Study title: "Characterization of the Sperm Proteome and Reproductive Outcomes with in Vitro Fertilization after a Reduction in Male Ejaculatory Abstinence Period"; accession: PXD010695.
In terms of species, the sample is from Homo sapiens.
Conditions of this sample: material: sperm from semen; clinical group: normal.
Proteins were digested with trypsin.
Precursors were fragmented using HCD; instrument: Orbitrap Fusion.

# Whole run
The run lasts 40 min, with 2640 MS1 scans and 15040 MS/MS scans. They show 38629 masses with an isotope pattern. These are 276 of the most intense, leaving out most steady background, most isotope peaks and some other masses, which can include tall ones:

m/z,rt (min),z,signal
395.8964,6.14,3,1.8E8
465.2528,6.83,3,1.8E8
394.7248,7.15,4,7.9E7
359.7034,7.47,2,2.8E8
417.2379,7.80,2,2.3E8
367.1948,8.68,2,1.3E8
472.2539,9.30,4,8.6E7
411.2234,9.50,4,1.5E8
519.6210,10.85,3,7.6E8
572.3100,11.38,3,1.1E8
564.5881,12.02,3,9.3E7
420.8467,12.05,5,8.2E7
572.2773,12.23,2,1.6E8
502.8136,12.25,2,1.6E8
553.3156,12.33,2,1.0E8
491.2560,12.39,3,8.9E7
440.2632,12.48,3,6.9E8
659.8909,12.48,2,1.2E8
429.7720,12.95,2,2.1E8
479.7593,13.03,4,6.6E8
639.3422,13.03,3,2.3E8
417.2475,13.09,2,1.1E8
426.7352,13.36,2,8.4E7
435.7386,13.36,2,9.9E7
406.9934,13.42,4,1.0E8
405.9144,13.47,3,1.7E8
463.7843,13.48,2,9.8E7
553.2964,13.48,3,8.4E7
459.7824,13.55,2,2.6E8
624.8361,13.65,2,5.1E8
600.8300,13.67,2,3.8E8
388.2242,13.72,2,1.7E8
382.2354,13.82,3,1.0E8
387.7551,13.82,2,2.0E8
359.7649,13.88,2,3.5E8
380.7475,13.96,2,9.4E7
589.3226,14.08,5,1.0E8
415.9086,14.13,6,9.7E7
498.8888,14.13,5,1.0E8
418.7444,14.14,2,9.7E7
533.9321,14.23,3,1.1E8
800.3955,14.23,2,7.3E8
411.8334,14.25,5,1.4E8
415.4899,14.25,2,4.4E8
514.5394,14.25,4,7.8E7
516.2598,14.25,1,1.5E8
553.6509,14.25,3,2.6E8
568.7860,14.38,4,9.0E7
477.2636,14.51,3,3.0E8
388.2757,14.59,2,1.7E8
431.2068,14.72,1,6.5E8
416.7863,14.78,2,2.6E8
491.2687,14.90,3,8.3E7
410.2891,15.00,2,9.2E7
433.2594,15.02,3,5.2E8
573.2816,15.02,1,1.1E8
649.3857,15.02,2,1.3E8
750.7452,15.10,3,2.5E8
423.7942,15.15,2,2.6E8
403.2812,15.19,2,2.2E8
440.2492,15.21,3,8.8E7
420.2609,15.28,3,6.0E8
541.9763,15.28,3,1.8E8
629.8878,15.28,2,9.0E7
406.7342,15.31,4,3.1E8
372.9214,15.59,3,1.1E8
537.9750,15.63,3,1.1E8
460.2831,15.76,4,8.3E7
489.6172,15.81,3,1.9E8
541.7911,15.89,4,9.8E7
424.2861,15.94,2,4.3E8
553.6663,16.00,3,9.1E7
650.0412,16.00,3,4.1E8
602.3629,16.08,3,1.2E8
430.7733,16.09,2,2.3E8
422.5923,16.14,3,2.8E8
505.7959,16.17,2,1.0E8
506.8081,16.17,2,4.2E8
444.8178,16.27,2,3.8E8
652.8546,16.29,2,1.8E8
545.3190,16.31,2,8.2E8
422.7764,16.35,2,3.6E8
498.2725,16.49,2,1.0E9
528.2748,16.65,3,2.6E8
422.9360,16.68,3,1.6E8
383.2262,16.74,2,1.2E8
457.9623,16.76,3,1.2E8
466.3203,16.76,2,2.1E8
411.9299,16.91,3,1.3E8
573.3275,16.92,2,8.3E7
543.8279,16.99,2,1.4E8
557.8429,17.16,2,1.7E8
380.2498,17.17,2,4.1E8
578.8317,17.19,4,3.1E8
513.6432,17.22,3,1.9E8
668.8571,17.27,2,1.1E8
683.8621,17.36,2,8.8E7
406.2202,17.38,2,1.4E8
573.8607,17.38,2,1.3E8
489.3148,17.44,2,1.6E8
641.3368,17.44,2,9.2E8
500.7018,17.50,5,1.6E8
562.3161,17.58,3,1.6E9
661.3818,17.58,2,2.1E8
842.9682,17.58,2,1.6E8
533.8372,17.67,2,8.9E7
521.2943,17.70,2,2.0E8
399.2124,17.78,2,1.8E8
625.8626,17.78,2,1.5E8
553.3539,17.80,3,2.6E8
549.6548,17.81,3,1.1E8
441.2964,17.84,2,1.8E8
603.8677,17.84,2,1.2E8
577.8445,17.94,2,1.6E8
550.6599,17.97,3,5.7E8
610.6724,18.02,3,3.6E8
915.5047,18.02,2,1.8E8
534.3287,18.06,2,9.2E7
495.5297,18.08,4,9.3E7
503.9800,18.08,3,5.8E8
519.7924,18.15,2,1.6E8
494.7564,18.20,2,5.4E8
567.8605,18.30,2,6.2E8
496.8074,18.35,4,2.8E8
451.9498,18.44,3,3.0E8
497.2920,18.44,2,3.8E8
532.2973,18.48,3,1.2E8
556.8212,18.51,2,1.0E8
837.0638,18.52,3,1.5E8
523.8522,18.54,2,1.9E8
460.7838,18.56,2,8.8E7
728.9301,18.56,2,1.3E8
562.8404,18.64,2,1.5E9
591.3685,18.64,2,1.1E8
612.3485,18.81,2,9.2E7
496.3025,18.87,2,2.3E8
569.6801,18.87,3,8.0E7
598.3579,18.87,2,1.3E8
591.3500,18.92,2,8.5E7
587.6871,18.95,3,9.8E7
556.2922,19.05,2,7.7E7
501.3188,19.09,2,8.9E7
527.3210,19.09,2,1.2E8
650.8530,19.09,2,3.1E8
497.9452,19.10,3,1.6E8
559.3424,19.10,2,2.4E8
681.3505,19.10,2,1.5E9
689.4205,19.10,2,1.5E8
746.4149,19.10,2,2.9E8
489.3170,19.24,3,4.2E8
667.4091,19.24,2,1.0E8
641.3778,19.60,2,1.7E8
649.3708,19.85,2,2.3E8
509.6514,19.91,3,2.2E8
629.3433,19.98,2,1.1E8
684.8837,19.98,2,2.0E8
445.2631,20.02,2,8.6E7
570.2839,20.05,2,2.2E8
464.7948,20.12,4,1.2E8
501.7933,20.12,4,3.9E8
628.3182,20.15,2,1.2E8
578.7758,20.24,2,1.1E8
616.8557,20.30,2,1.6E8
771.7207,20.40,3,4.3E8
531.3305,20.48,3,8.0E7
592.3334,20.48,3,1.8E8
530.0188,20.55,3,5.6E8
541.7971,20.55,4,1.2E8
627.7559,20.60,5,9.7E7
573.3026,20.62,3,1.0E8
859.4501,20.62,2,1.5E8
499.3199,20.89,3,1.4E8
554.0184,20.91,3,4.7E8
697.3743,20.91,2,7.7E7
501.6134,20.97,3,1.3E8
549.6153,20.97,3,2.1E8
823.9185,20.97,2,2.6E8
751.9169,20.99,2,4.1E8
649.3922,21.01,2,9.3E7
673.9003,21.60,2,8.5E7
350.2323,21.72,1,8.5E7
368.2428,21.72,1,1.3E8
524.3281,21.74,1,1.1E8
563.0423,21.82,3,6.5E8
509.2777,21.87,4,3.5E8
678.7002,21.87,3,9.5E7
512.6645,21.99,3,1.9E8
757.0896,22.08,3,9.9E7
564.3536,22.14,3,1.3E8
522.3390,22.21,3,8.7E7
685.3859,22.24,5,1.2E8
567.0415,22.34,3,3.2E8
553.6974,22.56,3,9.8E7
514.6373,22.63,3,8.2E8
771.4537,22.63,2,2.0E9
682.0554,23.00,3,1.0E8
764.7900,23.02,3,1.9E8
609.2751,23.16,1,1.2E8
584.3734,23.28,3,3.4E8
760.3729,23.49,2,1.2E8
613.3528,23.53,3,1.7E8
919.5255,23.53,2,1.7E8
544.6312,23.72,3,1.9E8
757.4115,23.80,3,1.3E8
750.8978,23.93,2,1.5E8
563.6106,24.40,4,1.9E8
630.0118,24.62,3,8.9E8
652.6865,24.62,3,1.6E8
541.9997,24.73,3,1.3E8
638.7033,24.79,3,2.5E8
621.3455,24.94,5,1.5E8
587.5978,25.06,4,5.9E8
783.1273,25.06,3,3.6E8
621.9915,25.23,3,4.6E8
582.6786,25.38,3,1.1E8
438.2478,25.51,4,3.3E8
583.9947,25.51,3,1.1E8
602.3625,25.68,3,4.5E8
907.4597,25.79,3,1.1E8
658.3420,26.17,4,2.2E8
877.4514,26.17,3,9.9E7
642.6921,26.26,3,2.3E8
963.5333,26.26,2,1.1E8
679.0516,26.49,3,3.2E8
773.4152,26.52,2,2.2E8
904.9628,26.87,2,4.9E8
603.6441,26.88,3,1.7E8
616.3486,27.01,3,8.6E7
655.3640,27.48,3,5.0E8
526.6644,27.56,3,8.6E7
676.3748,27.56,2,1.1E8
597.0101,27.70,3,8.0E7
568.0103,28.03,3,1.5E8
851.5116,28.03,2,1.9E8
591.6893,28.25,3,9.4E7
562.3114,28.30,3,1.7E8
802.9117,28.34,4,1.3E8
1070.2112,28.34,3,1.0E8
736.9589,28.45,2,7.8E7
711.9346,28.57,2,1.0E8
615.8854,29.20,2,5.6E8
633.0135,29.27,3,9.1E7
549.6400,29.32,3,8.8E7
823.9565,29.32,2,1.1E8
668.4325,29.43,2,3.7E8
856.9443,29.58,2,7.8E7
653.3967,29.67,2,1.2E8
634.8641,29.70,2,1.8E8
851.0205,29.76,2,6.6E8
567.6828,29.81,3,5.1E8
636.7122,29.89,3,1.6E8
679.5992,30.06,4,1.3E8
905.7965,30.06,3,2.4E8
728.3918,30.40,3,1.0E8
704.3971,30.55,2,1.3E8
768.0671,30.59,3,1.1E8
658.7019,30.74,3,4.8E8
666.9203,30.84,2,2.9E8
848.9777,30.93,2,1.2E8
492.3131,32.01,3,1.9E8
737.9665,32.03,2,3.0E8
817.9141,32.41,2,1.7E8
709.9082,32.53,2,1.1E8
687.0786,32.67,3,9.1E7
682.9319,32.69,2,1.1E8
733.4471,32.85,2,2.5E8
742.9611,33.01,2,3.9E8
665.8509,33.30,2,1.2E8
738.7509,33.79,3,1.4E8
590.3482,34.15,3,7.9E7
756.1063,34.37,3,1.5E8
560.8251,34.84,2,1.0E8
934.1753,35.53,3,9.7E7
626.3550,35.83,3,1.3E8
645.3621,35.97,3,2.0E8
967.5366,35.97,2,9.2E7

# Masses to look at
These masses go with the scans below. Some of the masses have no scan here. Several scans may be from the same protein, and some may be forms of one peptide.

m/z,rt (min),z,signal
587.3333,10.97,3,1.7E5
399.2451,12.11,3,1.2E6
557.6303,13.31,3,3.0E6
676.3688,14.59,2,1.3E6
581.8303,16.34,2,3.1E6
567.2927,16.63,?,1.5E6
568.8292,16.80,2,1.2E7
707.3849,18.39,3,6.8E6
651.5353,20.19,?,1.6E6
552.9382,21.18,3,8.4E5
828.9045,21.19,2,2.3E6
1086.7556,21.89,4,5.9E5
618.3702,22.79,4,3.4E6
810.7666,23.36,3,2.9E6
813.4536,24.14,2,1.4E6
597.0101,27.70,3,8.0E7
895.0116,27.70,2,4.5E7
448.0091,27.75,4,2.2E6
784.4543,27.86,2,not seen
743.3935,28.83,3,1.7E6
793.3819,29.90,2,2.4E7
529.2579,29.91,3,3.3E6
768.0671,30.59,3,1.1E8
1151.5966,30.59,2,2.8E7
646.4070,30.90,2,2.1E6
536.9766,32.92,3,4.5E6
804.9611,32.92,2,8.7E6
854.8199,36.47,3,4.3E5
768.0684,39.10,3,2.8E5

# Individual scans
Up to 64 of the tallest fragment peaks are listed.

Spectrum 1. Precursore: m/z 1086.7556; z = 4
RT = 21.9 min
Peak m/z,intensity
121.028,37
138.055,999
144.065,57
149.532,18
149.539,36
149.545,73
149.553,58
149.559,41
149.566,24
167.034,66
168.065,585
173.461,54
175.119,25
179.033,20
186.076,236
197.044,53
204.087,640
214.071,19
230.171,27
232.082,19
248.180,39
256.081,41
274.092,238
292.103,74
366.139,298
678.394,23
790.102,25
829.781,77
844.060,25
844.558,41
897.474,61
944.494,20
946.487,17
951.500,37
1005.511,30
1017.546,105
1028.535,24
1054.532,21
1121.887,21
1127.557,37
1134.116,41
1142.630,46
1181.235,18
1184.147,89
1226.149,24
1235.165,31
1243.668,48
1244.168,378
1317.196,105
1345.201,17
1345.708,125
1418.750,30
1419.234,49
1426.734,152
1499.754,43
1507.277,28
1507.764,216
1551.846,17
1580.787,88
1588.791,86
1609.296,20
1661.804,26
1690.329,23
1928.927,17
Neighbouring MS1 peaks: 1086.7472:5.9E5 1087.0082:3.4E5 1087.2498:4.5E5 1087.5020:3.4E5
Proposed sequence: (+229.16)-FLN(+2059.73)ESYK(+229.16)HEQVYIR 90%
Fragment annotation: 138.055 HexNAc fragment oxonium | 144.065 HexNAc fragment oxonium | 168.065 HexNAc-2H2O oxonium | 175.119 y1+ | 186.076 HexNAc-H2O oxonium | 204.087 HexNAc oxonium | 230.171 intact tag | 274.092 NeuAc-H2O oxonium | 292.103 NeuAc oxonium | 366.139 HexHexNAc oxonium | 678.394 y5+ | 829.781 Y1+++ | 897.474 Y2+++ | 944.494 y7+ | 951.500 Y3+++ | 1005.511 Y4+++ | 1142.630 Y0++ | 1244.168 Y1++ | 1317.196 Y1+Fuc++ | 1345.708 Y2++ | 1418.750 Y2+Fuc++ | 1426.734 Y3++ | 1507.764 Y4++ | 1551.846 y10+ | 1588.791 Y5++

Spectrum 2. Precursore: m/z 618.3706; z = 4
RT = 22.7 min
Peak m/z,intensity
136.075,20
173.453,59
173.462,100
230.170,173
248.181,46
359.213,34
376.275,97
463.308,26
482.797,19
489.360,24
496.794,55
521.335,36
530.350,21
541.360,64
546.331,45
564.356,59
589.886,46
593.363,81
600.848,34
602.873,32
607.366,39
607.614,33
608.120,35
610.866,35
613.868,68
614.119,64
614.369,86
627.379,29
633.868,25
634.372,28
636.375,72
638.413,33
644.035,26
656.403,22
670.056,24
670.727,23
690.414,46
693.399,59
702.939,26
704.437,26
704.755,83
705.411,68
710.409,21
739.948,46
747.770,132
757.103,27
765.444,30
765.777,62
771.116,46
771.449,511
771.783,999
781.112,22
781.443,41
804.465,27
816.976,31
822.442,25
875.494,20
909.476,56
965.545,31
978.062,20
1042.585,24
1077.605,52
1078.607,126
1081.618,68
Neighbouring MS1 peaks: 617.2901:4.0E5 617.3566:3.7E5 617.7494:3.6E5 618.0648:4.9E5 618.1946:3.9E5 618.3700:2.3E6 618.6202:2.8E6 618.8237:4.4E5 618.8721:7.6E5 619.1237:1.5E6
Proposed sequence: (+229.16)-EFK(+229.16)EVLK(+229.16)SEETSK(+229.16) 99%
Fragment annotation: 230.170 intact tag | 359.213 b1+ | 376.275 y1+ | 463.308 y2+ | 496.794 b4++ | 521.335 b7+++ | 546.331 b5++ | 564.356 y3+ | 593.363 b9+++ | 602.873 b6++ | 613.868 precursor-H2O++++ | 614.119 precursor-NH3++++ | 614.369 precursor-NH3++++ M+1 | 633.868 y7++ | 634.372 int(FK(+229.16)E) | 636.375 b10+++ | 670.056 b11+++ | 690.414 y8++ | 693.399 y4+ | 704.755 y12+++ | 739.948 y9++ | 804.465 y10++ | 822.442 y5+ | 909.476 y6+

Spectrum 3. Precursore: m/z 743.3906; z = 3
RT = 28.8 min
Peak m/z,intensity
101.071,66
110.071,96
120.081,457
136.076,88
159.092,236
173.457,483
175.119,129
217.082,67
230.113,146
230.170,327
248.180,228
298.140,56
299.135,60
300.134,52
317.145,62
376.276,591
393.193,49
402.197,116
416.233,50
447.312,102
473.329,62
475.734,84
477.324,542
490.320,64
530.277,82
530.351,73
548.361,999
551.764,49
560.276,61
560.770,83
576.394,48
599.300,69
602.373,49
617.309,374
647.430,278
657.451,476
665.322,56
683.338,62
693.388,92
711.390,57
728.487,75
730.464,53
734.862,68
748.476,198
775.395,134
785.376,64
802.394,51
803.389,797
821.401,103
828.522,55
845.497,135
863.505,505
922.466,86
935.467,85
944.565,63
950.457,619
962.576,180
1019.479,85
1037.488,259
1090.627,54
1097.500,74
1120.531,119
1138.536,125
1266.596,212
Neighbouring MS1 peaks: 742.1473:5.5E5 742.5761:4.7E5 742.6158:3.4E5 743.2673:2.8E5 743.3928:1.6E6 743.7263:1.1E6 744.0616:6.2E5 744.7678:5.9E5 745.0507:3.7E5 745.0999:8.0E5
Proposed sequence: (+229.16)-GENSWFSTQVDTVATK(+229.16) 99%
Fragment annotation: 101.071 immonium Q | 120.081 immonium F | 159.092 immonium W | 217.082 int(DT) | 230.113 int(TQ) | 230.170 intact tag | 299.135 int(STQ-H2O) | 317.145 int(STQ) | 376.276 y1+ | 416.233 b2+ | 477.324 y2+ | 530.277 b3+ | 530.351 y3-H2O+ | 548.361 y3+ | 599.300 b4-H2O+ | 617.309 b4+ | 647.430 y4+ | 730.464 y5-H2O+ | 748.476 y5+ | 775.395 a5+ | 785.376 b5-H2O+ | 803.389 b5+ | 845.497 y6-H2O+ | 863.505 y6+ | 922.466 a6+ | 944.565 y7-H2O+ | 950.457 b6+ | 962.576 y7+ | 1019.479 b7-H2O+ | 1037.488 b7+ | 1090.627 y8+ | 1120.531 b8-H2O+ | 1138.536 b8+ | 1266.596 b9+

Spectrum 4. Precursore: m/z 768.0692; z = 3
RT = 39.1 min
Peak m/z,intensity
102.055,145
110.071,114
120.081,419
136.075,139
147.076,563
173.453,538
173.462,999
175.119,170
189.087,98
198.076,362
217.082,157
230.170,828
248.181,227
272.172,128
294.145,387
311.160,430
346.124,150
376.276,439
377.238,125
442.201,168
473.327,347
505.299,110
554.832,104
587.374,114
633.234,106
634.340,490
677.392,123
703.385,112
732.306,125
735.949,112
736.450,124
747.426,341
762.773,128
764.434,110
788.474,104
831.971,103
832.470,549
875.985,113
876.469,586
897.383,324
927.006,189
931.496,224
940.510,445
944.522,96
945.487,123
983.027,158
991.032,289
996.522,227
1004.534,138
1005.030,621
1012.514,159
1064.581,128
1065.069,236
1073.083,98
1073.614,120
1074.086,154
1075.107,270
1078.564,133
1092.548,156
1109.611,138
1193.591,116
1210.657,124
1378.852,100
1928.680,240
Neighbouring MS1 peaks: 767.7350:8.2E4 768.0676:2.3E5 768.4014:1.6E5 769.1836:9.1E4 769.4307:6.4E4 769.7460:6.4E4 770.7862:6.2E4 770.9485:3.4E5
Proposed sequence: (+229.16)-FQELESETLK(+229.16)SEEFQ 99%
Fragment annotation: 102.055 immonium E | 120.081 immonium F | 147.076 y1+ | 230.170 intact tag | 294.145 y2+ | 346.124 int(ESE) | 377.238 b1+ | 505.299 b2+ | 634.340 b3+ | 703.385 int(K(+229.16)SEE) | 747.426 b4+ | 832.470 b10++ | 875.985 b11++ | 876.469 b5+ | 931.496 b12-H2O++ | 940.510 b12++ | 945.487 b6-H2O+ | 996.522 y6+ | 1005.030 b13++ | 1078.564 b14++ | 1092.548 b7+ | 1109.611 y7+ | 1193.591 b8+ | 1210.657 y8+

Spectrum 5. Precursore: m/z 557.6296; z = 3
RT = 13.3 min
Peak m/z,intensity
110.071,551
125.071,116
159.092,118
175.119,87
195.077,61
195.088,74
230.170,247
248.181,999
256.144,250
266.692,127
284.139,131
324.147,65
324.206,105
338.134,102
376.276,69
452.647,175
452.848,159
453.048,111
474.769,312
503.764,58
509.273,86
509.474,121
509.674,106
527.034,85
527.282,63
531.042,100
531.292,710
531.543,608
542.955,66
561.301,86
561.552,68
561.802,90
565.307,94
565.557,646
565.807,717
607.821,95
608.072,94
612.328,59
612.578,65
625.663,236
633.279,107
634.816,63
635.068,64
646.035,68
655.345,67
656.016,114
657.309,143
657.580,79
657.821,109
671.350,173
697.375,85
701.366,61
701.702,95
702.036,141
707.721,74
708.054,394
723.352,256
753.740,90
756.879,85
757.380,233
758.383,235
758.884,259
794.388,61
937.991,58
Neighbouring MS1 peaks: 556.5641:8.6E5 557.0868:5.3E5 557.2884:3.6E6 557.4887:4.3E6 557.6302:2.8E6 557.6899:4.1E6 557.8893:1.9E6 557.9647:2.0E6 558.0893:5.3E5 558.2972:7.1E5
Proposed sequence: (+229.16)-NYTDATEDRK(+229.16) 90%
Fragment annotation: 230.170 intact tag | 266.692 y2++ | 324.206 y3++ | 376.276 y1+ | 474.769 y6++ | 723.352 b4+ | 794.388 b5+

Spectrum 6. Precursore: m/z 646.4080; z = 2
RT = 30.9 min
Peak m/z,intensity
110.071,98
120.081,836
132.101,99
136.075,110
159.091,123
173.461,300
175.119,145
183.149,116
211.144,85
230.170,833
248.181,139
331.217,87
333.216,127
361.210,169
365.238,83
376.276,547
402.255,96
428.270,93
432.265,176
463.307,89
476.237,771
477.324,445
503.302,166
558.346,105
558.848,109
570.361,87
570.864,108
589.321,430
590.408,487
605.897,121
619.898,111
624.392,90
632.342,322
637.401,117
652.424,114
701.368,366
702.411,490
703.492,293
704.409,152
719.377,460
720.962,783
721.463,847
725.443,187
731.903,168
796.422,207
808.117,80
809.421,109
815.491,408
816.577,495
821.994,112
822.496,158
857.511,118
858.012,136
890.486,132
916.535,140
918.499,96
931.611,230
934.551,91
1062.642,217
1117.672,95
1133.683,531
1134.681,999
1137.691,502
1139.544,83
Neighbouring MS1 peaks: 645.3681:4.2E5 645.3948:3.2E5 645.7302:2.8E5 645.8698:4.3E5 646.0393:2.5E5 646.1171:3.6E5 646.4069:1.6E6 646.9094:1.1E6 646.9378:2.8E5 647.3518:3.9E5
Proposed sequence: (+229.16)-MDLLLTK(+229.16) 99%
Fragment annotation: 230.170 intact tag | 333.216 a1+ | 361.210 b1+ | 376.276 y1+ | 476.237 b2+ | 477.324 y2+ | 589.321 b3+ | 590.408 y3+ | 637.401 precursor-H2O++ | 702.411 b4+ | 703.492 y4+ | 815.491 b5+ | 816.577 y5+ | 916.535 b6+ | 931.611 y6+

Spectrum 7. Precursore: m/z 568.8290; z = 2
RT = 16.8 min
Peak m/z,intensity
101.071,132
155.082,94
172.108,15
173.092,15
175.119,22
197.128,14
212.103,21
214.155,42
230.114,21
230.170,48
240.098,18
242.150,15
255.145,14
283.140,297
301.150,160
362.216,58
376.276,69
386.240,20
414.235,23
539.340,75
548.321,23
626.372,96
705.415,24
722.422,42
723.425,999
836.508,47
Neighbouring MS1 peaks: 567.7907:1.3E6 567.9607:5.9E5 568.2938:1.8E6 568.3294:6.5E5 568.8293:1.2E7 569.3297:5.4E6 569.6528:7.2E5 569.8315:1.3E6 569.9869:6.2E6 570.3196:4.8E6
Proposed sequence: ATQIPSYK(+229.16) 99%
Fragment annotation: 101.071 immonium Q | 155.082 b2-H2O+ | 173.092 b2+ | 212.103 int(TQ-H2O) | 214.155 int(QI-CO) | 230.114 int(TQ) | 230.170 intact tag | 242.150 int(QI) | 283.140 b3-H2O+ | 301.150 b3+ | 362.216 y4++ | 376.276 y1+ | 386.240 a4+ | 414.235 b4+ | 539.340 y2+ | 626.372 y3+ | 705.415 y4-H2O+ | 723.425 y4+ | 836.508 y5+

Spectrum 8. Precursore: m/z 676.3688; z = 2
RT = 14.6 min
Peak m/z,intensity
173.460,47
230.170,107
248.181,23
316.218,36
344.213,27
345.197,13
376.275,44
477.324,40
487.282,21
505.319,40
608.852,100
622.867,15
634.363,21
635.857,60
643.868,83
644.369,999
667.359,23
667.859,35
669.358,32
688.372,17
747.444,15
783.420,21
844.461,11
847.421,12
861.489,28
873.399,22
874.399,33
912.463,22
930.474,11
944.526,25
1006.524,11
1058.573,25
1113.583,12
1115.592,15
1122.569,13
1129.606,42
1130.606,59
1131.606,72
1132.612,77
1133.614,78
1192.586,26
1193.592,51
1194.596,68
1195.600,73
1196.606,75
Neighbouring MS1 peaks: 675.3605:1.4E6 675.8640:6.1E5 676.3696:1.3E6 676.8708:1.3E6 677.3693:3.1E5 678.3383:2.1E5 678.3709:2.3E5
Proposed sequence: (+229.16)-NM(+15.99)NLEEK(+229.16) 90%
Fragment annotation: 230.170 intact tag | 316.218 a1+ | 344.213 b1+ | 376.275 y1+ | 505.319 y2+ | 634.363 y3+ | 644.369 precursor-CH4SO++ | 667.359 precursor-H2O++ | 667.859 precursor-NH3++ | 747.444 y4+ | 783.420 b5-CH4SO+ | 844.461 y5-NH3+ | 847.421 b5+ | 861.489 y5+ | 912.463 b6-CH4SO+ | 944.526 y6-CH4SO+

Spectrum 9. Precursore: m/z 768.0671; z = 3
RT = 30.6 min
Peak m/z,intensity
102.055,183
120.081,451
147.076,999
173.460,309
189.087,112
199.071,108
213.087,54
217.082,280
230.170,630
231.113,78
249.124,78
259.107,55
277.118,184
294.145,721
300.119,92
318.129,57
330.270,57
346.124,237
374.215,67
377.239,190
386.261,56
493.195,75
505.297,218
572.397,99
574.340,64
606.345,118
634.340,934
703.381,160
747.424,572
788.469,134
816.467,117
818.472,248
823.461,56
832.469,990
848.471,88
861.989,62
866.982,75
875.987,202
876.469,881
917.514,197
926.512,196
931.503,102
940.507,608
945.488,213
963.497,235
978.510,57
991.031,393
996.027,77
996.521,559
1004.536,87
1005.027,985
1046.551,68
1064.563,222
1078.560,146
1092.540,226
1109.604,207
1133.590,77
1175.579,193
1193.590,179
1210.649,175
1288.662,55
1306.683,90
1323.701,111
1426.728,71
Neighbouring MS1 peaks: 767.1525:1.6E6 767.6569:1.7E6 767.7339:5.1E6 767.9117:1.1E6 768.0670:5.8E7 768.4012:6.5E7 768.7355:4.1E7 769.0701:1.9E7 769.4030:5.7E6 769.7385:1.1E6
Same precursor as scan 4, but 9 min earlier. Recurring here: scan 4's b12++, b13++, b14++, y1+, y2+, y6+, y7+ and y8+.
Proposed sequence: (+229.16)-FQELESETLK(+229.16)SEEFQ 99%
Fragment annotation: 102.055 immonium E | 120.081 immonium F | 147.076 y1+ | 189.087 int(ES-CO) | 199.071 int(ES-H2O) | 217.082 int(ES) | 230.170 intact tag | 277.118 y2-NH3+ | 294.145 y2+ | 300.119 int(SET-H2O) | 318.129 int(SET) | 346.124 int(ESE) | 377.239 b1+ | 493.195 int(SEEF) | 505.297 b2+ | 572.397 int(TLK(+229.16)) | 574.340 int(K(+229.16)SE) | 606.345 a3+ | 634.340 b3+ | 703.381 int(K(+229.16)SEE) | 747.424 b4+ | 823.461 b10-H2O++ | 832.469 b10++ | 848.471 a5+ | 866.982 b11-H2O++ | 875.987 b11++ | 876.469 b5+ | 931.503 b12-H2O++ | 940.507 b12++ | 945.488 b6-H2O+ | 963.497 b6+ | 978.510 y6-H2O+ | 996.027 b13-H2O++ | 996.521 y6+ | 1005.027 b13++ | 1078.560 b14++ | 1092.540 b7+ | 1109.604 y7+ | 1175.579 b8-H2O+ | 1193.590 b8+ | 1210.649 y8+ | 1288.662 b9-H2O+ | 1306.683 b9+ | 1426.728 y10+

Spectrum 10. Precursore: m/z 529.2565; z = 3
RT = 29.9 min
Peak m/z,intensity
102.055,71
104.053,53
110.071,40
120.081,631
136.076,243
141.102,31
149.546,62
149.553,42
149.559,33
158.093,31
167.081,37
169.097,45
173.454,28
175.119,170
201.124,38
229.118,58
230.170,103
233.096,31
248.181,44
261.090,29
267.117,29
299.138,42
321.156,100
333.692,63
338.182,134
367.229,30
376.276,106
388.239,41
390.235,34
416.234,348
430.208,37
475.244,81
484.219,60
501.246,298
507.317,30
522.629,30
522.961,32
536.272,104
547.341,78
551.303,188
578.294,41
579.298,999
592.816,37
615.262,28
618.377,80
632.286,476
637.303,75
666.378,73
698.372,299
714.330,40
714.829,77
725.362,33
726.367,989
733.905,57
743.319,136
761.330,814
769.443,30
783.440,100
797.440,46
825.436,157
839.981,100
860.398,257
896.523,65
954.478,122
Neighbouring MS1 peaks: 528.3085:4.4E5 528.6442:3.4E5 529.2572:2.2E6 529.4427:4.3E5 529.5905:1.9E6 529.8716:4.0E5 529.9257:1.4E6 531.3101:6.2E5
Proposed sequence: (+229.16)-GEYFVEMYYR 99%
Fragment annotation: 102.055 immonium E | 104.053 immonium M | 120.081 immonium F | 136.076 immonium Y | 158.093 y1-NH3+ | 175.119 y1+ | 201.124 int(VE-CO) | 229.118 int(VE) | 230.170 intact tag | 233.096 int(EM-CO) | 261.090 int(EM) | 321.156 y2-NH3+ | 338.182 y2+ | 388.239 a2+ | 416.234 b2+ | 484.219 y3-NH3+ | 501.246 y3+ | 551.303 a3+ | 579.298 b3+ | 615.262 y4-NH3+ | 632.286 y4+ | 698.372 a4+ | 726.367 b4+ | 743.319 y5-H2O+ | 761.330 y5+ | 797.440 a5+ | 825.436 b5+ | 860.398 y6+ | 954.478 b6+

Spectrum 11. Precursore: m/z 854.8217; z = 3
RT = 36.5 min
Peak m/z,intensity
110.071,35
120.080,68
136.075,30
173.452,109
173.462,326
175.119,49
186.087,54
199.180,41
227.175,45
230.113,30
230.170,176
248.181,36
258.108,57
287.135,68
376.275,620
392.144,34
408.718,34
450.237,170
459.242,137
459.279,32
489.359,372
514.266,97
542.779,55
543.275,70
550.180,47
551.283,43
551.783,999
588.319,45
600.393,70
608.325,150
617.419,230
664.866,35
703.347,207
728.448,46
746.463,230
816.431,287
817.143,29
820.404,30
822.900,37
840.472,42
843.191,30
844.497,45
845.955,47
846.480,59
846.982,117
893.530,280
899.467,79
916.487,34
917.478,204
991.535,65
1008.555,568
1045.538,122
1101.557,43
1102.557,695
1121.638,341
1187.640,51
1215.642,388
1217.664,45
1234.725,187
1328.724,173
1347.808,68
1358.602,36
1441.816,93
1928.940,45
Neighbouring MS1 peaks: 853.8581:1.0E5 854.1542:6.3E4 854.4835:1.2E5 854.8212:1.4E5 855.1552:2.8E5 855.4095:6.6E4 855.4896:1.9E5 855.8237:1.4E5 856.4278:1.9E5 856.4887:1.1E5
Proposed sequence: (+229.16)-TQEDLTQGLLLIDFEQLK(+229.16) 99%
Fragment annotation: 120.080 immonium F | 186.087 int(QG) | 199.180 int(LL-CO) | 227.175 int(LL) | 230.113 int(TQ) | 230.170 intact tag | 258.108 int(QE) | 287.135 int(TQG) | 376.275 y1+ | 392.144 int(DFE) | 459.279 b2+ | 489.359 y2+ | 588.319 b3+ | 600.393 y3-NH3+ | 617.419 y3+ | 703.347 b4+ | 728.448 y4-H2O+ | 746.463 y4+ | 816.431 b5+ | 893.530 y5+ | 899.467 b6-H2O+ | 917.478 b6+ | 991.535 y6-NH3+ | 1008.555 y6+ | 1045.538 b7+ | 1102.557 b8+ | 1121.638 y7+ | 1187.640 a9+ | 1215.642 b9+ | 1234.725 y8+ | 1328.724 b10+ | 1347.808 y9+ | 1441.816 b11+

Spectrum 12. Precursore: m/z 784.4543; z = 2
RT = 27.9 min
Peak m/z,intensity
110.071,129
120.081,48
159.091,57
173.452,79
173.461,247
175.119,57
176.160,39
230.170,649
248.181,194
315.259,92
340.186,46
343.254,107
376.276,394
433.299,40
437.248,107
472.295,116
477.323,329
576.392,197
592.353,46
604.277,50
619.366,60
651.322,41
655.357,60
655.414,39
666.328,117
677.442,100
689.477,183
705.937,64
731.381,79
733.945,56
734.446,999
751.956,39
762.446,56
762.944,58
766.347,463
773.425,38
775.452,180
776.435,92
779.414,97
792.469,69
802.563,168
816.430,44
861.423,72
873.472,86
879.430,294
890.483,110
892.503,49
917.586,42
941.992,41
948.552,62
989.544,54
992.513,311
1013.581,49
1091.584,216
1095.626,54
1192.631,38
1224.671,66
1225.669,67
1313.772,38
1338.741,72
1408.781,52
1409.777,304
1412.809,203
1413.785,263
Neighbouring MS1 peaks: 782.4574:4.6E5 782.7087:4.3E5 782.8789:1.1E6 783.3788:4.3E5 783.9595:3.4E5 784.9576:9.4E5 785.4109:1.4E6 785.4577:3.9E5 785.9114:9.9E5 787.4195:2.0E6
Proposed sequence: unidentified

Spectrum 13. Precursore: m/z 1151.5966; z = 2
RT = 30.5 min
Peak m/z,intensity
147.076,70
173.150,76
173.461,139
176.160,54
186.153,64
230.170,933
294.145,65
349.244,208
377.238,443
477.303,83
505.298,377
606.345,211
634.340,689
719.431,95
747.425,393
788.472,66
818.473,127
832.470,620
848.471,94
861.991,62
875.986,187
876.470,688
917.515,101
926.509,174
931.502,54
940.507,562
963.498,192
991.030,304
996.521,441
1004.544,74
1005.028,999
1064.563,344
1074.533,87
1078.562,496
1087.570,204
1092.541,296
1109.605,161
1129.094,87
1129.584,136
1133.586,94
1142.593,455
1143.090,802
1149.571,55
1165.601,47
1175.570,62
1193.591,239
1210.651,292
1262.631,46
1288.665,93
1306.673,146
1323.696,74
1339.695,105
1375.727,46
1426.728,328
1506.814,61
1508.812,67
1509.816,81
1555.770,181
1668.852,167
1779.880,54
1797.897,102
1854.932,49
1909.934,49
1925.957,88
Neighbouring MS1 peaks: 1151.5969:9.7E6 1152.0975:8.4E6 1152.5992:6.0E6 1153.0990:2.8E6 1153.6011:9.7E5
The same neutral mass as scan 9, at another charge and at about the same time. Shared peaks include that scan's b13++, b14++, y1+, y2+, y6+, y7+, y8+ and y10+.
Proposed sequence: (+229.16)-FQELESETLK(+229.16)SEEFQ 99%
Fragment annotation: 147.076 y1+ | 230.170 intact tag | 294.145 y2+ | 349.244 a1+ | 377.238 b1+ | 477.303 a2+ | 505.298 b2+ | 606.345 a3+ | 634.340 b3+ | 719.431 a4+ | 747.425 b4+ | 832.470 b10++ | 848.471 a5+ | 875.986 b11++ | 876.470 b5+ | 931.502 b12-H2O++ | 940.507 b12++ | 963.498 b6+ | 996.521 y6+ | 1005.028 b13++ | 1074.533 b7-H2O+ | 1078.562 b14++ | 1092.541 b7+ | 1109.605 y7+ | 1142.593 precursor-H2O++ | 1143.090 precursor-NH3++ | 1165.601 a8+ | 1175.570 b8-H2O+ | 1193.591 b8+ | 1210.651 y8+ | 1288.665 b9-H2O+ | 1306.673 b9+ | 1339.695 y9+ | 1426.728 y10+ | 1555.770 y11+ | 1668.852 y12+ | 1779.880 y13-H2O+ | 1797.897 y13+ | 1925.957 y14+

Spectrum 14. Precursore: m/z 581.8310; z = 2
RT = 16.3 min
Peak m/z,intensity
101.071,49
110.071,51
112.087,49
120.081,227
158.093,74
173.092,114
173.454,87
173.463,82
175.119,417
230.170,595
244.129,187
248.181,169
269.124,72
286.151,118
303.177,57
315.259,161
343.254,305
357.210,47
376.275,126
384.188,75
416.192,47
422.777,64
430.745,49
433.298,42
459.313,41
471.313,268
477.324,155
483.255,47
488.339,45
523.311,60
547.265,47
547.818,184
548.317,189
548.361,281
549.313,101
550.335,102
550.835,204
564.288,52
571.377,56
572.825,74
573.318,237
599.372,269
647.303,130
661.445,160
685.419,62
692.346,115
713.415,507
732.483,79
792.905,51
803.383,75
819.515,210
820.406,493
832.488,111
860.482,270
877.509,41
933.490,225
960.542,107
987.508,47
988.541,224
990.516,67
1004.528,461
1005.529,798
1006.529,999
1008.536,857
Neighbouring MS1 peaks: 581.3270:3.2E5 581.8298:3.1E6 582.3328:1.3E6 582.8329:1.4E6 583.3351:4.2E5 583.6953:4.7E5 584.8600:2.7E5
Proposed sequence: (+229.16)-IQQNFQR 99%
Fragment annotation: 101.071 immonium Q | 112.087 immonium R-NH3 | 120.081 immonium F | 158.093 y1-NH3+ | 175.119 y1+ | 230.170 intact tag | 286.151 y2-NH3+ | 303.177 y2+ | 315.259 a1+ | 343.254 b1+ | 471.313 b2+ | 547.265 y4-NH3+ | 564.288 y4+ | 571.377 a3+ | 572.825 precursor-H2O++ | 573.318 precursor-NH3++ | 599.372 b3+ | 685.419 a4+ | 692.346 y5+ | 713.415 b4+ | 803.383 y6-NH3+ | 820.406 y6+ | 832.488 a5+ | 860.482 b5+ | 960.542 a6+ | 988.541 b6+

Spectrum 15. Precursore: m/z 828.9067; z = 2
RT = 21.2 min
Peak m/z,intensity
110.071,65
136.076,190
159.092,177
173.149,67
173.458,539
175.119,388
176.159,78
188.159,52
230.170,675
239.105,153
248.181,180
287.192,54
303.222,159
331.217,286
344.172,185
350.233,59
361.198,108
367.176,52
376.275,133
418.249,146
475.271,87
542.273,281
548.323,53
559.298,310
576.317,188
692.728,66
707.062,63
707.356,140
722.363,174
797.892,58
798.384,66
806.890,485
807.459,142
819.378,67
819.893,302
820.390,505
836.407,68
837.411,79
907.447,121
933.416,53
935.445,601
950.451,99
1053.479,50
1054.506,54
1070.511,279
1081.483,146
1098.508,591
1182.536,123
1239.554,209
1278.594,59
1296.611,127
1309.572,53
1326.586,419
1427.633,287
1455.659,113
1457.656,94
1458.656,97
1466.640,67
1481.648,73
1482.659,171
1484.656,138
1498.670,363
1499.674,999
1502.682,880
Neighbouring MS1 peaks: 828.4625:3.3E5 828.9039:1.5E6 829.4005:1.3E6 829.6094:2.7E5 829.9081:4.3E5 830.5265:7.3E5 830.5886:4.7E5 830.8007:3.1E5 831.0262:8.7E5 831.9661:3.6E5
Proposed sequence: (+229.16)-TSGTMNNYPTWR 99%
Fragment annotation: 136.076 immonium Y | 159.092 immonium W | 175.119 y1+ | 230.170 intact tag | 303.222 a1+ | 331.217 b1+ | 344.172 y2-NH3+ | 361.198 y2+ | 418.249 b2+ | 475.271 b3+ | 542.273 y4-NH3+ | 548.323 a4+ | 559.298 y4+ | 576.317 b4+ | 707.356 b5+ | 722.363 y5+ | 819.378 y6-NH3+ | 819.893 precursor-H2O++ | 820.390 precursor-NH3++ | 836.407 y6+ | 907.447 a7+ | 933.416 y7-NH3+ | 935.445 b7+ | 950.451 y7+ | 1070.511 a8+ | 1081.483 y8+ | 1098.508 b8+ | 1182.536 y9+ | 1239.554 y10+ | 1278.594 b10-H2O+ | 1296.611 b10+ | 1309.572 y11-NH3+ | 1326.586 y11+

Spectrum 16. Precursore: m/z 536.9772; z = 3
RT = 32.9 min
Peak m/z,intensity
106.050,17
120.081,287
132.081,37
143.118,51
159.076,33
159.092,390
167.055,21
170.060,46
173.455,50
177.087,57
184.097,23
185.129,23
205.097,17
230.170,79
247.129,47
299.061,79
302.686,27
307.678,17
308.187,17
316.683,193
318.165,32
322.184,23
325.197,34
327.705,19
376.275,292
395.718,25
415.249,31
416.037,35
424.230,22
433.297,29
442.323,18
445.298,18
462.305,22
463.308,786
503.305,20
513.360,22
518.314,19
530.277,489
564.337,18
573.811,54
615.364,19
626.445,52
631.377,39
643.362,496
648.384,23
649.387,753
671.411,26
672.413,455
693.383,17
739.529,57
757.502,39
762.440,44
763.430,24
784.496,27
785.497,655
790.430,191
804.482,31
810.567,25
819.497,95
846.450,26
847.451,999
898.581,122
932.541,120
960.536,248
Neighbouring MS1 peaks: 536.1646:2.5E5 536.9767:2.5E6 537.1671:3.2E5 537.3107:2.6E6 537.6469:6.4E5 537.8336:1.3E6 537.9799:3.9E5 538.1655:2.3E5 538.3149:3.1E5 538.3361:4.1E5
Proposed sequence: (+229.16)-GQDLFGIWSK(+229.16) 99%
Fragment annotation: 120.081 immonium F | 159.092 immonium W | 205.097 int(FG) | 230.170 intact tag | 316.683 y3-NH3++ | 325.197 y3++ | 376.275 y1+ | 415.249 b2+ | 445.298 y2-H2O+ | 463.308 y2+ | 530.277 b3+ | 615.364 a4+ | 631.377 y3-H2O+ | 643.362 b4+ | 649.387 y3+ | 762.440 a5+ | 790.430 b5+ | 819.497 y5+ | 847.451 b6+ | 932.541 a7+ | 960.536 b7+

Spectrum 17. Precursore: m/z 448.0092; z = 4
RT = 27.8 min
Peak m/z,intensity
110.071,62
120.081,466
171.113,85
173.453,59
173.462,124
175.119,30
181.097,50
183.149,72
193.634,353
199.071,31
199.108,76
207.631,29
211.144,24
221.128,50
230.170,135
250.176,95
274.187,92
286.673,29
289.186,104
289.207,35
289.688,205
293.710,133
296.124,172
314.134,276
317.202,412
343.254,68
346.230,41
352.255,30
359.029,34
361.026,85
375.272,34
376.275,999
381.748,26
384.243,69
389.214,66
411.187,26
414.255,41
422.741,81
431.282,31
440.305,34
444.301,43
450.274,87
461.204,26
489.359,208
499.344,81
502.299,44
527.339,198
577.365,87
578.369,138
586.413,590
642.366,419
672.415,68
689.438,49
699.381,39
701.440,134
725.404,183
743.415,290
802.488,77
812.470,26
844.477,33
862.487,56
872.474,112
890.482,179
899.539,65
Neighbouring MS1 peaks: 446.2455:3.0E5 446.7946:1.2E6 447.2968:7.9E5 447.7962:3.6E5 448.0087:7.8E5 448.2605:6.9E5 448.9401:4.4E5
Proposed sequence: (+229.16)-SPIDTFPTDPIK(+229.16) 99%
Fragment annotation: 120.081 immonium F | 171.113 int(PT-CO) | 181.097 int(PT-H2O) | 183.149 int(PI-CO) | 199.108 int(PT) | 211.144 int(PI) | 230.170 intact tag | 289.207 a1+ | 293.710 y3++ | 296.124 int(PTD-H2O) | 314.134 int(PTD) | 317.202 b1+ | 376.275 y1+ | 411.187 int(PTDP) | 414.255 b2+ | 450.274 y6++ | 461.204 int(DTFP) | 489.359 y2+ | 499.344 a3+ | 527.339 b3+ | 586.413 y3+ | 642.366 b4+ | 701.440 y4+ | 725.404 b5-H2O+ | 743.415 b5+ | 802.488 y5+ | 862.487 a6+ | 872.474 b6-H2O+ | 890.482 b6+ | 899.539 y6+

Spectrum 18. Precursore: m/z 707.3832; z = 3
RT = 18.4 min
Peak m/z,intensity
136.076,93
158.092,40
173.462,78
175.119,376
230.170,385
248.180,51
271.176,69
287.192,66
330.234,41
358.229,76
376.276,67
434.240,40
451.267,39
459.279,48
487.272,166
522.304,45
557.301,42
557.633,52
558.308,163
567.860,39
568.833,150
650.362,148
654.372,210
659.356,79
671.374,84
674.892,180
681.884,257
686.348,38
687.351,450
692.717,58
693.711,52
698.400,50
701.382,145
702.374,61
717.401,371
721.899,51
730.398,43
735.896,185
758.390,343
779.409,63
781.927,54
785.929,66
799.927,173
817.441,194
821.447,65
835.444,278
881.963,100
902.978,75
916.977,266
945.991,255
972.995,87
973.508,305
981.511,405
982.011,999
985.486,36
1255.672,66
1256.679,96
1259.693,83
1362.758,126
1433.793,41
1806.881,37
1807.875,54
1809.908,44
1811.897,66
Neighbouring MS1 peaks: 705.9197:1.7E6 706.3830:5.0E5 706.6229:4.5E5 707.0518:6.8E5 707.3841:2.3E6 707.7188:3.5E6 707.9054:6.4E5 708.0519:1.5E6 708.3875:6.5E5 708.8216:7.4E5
Proposed sequence: (+229.16)-GAEAEAPEK(+229.16)EQAYLR 99%
Fragment annotation: 136.076 immonium Y | 158.092 y1-NH3+ | 175.119 y1+ | 230.170 intact tag | 271.176 y2-NH3+ | 287.192 b1+ | 330.234 a2+ | 358.229 b2+ | 434.240 y3-NH3+ | 451.267 y3+ | 459.279 a3+ | 487.272 b3+ | 522.304 y4+ | 558.308 b4+ | 568.833 y7++ | 650.362 y5+ | 659.356 a5+ | 671.374 b9++ | 681.884 y9++ | 687.351 b5+ | 701.382 precursor-H2O+++ | 717.401 y10++ | 730.398 a6+ | 735.896 b10++ | 758.390 b6+ | 779.409 y6+ | 781.927 y11++ | 799.927 b11++ | 817.441 y12++ | 835.444 b12++ | 881.963 y13++ | 916.977 b13++ | 1362.758 y9+ | 1433.793 y10+

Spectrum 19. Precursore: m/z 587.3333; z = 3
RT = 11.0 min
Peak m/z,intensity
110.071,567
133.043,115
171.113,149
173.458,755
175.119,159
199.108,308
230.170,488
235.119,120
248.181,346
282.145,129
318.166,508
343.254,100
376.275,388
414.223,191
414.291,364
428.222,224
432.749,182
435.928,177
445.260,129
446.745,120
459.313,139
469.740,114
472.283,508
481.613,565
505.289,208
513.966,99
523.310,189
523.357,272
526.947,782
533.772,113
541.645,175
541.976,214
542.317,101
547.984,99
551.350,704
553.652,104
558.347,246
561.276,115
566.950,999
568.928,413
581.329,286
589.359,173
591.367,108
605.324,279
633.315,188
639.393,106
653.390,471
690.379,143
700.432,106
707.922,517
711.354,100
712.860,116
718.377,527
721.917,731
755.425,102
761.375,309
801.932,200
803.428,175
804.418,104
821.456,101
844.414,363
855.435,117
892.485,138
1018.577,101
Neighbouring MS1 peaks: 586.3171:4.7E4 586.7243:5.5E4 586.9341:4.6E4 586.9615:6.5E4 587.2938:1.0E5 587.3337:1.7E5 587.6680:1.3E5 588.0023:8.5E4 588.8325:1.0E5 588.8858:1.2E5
Proposed sequence: (+229.16)-IAHPGDK(+229.16)QHPTT 99%
Fragment annotation: 110.071 immonium H | 230.170 intact tag | 318.166 y3+ | 343.254 b1+ | 414.291 b2+ | 523.357 a3+ | 551.350 b3+ | 581.329 precursor-H2O+++ | 589.359 b7++ | 605.324 y9++ | 653.390 b8++ | 721.917 b9++ | 755.425 int(PGDK(+229.16)Q) | 892.485 int(PGDK(+229.16)QH)
Another precursor seems to contribute: (+229.16)-NTIC(+57.02)HM(+15.99)QQGIC(+57.02)R (3+), giving 175.119 y1+ | 445.260 b2+ | 558.347 b3+ | 633.315 y5+ | 718.377 b4+ | 761.375 y6+ | 855.435 b5+

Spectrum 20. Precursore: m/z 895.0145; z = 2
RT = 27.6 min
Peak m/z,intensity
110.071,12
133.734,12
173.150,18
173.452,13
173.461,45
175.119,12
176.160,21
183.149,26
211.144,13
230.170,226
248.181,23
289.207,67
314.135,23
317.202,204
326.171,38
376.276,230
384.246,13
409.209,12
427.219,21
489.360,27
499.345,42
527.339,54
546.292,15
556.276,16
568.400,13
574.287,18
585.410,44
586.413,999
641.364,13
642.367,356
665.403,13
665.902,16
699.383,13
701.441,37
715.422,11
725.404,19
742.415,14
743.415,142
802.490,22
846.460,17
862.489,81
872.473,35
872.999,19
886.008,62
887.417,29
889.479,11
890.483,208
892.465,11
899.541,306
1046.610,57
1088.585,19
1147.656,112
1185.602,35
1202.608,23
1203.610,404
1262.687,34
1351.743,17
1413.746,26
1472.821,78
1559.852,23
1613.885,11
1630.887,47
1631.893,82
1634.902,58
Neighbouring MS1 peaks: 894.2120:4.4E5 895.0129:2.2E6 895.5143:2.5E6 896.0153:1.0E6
Same neutral mass as scan 17, in a different charge state and at about the same time. Recurring here: that scan's b5+, b6+, y1+, y2+, y3+, y4+, y5+ and y6+.
Proposed sequence: (+229.16)-SPIDTFPTDPIK(+229.16) 99%
Fragment annotation: 183.149 int(PI-CO) | 211.144 int(PI) | 230.170 intact tag | 289.207 a1+ | 314.135 int(PTD) | 317.202 b1+ | 326.171 int(PID) | 376.276 y1+ | 427.219 int(PIDT) | 489.360 y2+ | 499.345 a3+ | 527.339 b3+ | 568.400 y3-H2O+ | 574.287 int(PIDTF) | 586.413 y3+ | 642.367 b4+ | 701.441 y4+ | 715.422 a5+ | 725.404 b5-H2O+ | 743.415 b5+ | 802.490 y5+ | 862.489 a6+ | 872.473 b6-H2O+ | 886.008 precursor-H2O++ | 890.483 b6+ | 899.541 y6+ | 1046.610 y7+ | 1088.585 b8+ | 1147.656 y8+ | 1185.602 b9-H2O+ | 1203.610 b9+ | 1262.687 y9+ | 1413.746 b11+ | 1472.821 y11+

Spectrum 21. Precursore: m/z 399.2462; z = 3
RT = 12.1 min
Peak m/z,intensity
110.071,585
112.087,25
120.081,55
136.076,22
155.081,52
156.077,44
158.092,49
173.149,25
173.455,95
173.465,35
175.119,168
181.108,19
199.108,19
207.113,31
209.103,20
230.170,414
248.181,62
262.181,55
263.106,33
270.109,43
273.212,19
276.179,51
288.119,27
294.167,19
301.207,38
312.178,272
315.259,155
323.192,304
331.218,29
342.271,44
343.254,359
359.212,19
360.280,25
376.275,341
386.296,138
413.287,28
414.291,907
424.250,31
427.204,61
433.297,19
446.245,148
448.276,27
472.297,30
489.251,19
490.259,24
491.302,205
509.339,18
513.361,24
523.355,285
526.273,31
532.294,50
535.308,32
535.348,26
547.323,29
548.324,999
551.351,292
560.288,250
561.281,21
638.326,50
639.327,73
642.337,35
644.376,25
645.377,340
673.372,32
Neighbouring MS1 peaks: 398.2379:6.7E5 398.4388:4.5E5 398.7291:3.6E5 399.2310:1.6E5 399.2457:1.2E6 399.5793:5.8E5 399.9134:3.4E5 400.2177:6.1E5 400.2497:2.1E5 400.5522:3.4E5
Compared with scan 19, this peptide measures about 564.26 Da lighter. Shared peaks include that scan's b1+, b2+ and b3+. Shifted by that mass, divided by the ion's charge: scan 19's y9++ to 323.192 (y4++ here).
Proposed sequence: (+229.16)-IAHPGDK(+229.16) 99%
Fragment annotation: 110.071 immonium H | 155.081 int(PG) | 181.108 int(AH-CO) | 209.103 int(AH) | 230.170 intact tag | 270.109 int(PGD) | 276.179 b3++ | 315.259 a1+ | 323.192 y4++ | 343.254 b1+ | 376.275 y1+ | 386.296 a2+ | 414.291 b2+ | 491.302 y2+ | 523.355 a3+ | 548.324 y3+ | 551.351 b3+ | 645.377 y4+

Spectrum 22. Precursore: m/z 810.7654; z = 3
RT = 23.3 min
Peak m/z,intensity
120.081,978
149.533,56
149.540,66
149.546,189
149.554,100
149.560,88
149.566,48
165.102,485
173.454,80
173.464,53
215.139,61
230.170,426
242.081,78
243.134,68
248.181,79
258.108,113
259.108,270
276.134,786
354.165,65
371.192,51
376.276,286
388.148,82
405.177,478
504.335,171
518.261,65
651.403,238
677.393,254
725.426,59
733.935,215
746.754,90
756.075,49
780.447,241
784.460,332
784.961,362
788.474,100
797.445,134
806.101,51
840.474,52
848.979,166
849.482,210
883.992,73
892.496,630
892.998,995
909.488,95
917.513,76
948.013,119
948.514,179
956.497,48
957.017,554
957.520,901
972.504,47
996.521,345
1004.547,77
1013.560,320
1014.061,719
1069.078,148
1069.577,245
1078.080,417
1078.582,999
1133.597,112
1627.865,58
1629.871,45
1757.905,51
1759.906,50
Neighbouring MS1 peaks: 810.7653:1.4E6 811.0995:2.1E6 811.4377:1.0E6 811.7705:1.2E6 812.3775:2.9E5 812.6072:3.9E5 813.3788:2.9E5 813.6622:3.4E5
Proposed sequence: FQELESETLK(+229.16)SEEFQK(+229.16) 99%
Fragment annotation: 120.081 immonium F | 215.139 int(TL) | 230.170 intact tag | 243.134 int(EL) | 258.108 int(QE) | 259.108 b2-NH3+ | 276.134 b2+ | 371.192 int(QEL) | 376.276 y1+ | 388.148 b3-NH3+ | 405.177 b3+ | 504.335 y2+ | 518.261 b4+ | 651.403 y3+ | 677.393 y7++ | 725.426 y8-NH3++ | 733.935 y8++ | 780.447 y4+ | 784.460 y9++ | 784.961 y9++ M+1 | 840.474 y10-NH3++ | 848.979 y10++ | 849.482 y10++ M+1 | 892.496 y11++ | 892.998 y11++ M+1 | 909.488 y5+ | 948.013 y12-H2O++ | 948.514 y12-H2O++ M+1 | 957.017 y12++ | 957.520 y12++ M+1 | 996.521 y6+ | 1004.547 y13-H2O++ | 1013.560 y13++ | 1014.061 y13++ M+1 | 1069.078 y14-H2O++ | 1069.577 y14-NH3++ | 1078.080 y14++ | 1078.582 y14++ M+1 | 1133.597 y15-NH3++

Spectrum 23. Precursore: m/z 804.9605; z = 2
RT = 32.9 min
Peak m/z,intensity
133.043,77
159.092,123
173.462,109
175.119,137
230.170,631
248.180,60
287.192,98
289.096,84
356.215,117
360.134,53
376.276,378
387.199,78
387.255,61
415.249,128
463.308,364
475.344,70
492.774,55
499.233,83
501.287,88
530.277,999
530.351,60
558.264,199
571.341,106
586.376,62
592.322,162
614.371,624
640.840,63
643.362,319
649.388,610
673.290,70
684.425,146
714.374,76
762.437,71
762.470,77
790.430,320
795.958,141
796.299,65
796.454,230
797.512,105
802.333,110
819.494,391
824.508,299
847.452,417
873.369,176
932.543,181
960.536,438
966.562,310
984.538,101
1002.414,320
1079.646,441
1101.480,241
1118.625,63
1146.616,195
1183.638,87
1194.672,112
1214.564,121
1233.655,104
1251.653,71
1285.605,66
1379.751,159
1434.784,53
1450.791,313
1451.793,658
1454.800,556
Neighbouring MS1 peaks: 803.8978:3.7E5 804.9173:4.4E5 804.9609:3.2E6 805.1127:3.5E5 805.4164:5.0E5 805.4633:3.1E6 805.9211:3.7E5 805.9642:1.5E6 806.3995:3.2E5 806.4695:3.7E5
The same neutral mass as scan 16, in a different charge state and at about the same time. Recurring here: that scan's b4+, b5+, b6+, b7+, y1+, y2+, y3+ and y5+.
Proposed sequence: (+229.16)-GQDLFGIWSK(+229.16) 99%
Fragment annotation: 159.092 immonium W | 230.170 intact tag | 287.192 b1+ | 376.276 y1+ | 387.255 a2+ | 415.249 b2+ | 463.308 y2+ | 530.277 b3+ | 643.362 b4+ | 649.388 y3+ | 762.437 a5+ | 762.470 y4+ | 790.430 b5+ | 795.958 precursor-H2O++ | 796.454 precursor-NH3++ | 819.494 y5+ | 847.452 b6+ | 932.543 a7+ | 960.536 b7+ | 966.562 y6+ | 1079.646 y7+ | 1118.625 a8+ | 1146.616 b8+ | 1194.672 y8+ | 1233.655 b9+

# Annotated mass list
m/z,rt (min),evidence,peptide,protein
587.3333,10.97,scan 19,(+229.16)-IAHPGDK(+229.16)QHPTT,CCDC65
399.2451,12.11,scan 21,(+229.16)-IAHPGDK(+229.16),CCDC65
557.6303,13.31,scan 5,(+229.16)-NYTDATEDRK(+229.16),CCDC65
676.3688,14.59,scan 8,(+229.16)-NM(+15.99)NLEEK(+229.16),CCDC65
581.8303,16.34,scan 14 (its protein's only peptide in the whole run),(+229.16)-IQQNFQR,HSFY1 (rests on one peptide)
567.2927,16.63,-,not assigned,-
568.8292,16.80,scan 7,ATQIPSYK(+229.16),ACP3
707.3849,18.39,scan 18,(+229.16)-GAEAEAPEK(+229.16)EQAYLR,CFAP184
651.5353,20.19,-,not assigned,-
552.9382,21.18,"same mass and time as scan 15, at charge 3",(+229.16)-TSGTMNNYPTWR,MICAL1
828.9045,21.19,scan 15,(+229.16)-TSGTMNNYPTWR,MICAL1
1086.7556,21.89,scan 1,(+229.16)-FLN(+2059.73)ESYK(+229.16)HEQVYIR,ACP3
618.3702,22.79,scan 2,(+229.16)-EFK(+229.16)EVLK(+229.16)SEETSK(+229.16),UBE2K
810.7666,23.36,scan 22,FQELESETLK(+229.16)SEEFQK(+229.16),ACP3
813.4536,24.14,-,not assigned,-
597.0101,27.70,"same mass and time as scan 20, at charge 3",(+229.16)-SPIDTFPTDPIK(+229.16),ACP3
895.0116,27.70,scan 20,(+229.16)-SPIDTFPTDPIK(+229.16),ACP3
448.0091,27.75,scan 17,(+229.16)-SPIDTFPTDPIK(+229.16),ACP3
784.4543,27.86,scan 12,not assigned,-
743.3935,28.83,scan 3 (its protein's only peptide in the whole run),(+229.16)-GENSWFSTQVDTVATK(+229.16),SLC3A2 (rests on one peptide)
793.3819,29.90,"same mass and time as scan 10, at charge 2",(+229.16)-GEYFVEMYYR,ACP3
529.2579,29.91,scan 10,(+229.16)-GEYFVEMYYR,ACP3
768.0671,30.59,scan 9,(+229.16)-FQELESETLK(+229.16)SEEFQ,ACP3
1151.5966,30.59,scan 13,(+229.16)-FQELESETLK(+229.16)SEEFQ,ACP3
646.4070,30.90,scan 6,(+229.16)-MDLLLTK(+229.16),SCYL2
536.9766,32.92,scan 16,(+229.16)-GQDLFGIWSK(+229.16),ACP3
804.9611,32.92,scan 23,(+229.16)-GQDLFGIWSK(+229.16),ACP3
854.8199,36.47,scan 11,(+229.16)-TQEDLTQGLLLIDFEQLK(+229.16),CFAP184
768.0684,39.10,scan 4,(+229.16)-FQELESETLK(+229.16)SEEFQ,ACP3

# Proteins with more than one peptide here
- Scans 1, 4, 7, 9, 10, 13, 16, 17, 20, 22 and 23: 7 peptides of Prostatic acid phosphatase (ACP3, P15309). These scans cover residues 48-59, 92-105, 164-179, 199-208, 274-281 and 323-332 of its 386 residues.
- Scans 5, 8, 19 and 21: 4 peptides of Dynein regulatory complex subunit 2 (CCDC65, Q8IXS2). These scans cover residues 202-208, 232-241 and 473-484 of its 484 residues.
- Scans 11 and 18: 2 peptides of Cilia- and flagella-associated protein 184 (CFAP184, Q2M329). These scans cover residues 272-286 and 395-412 of its 555 residues.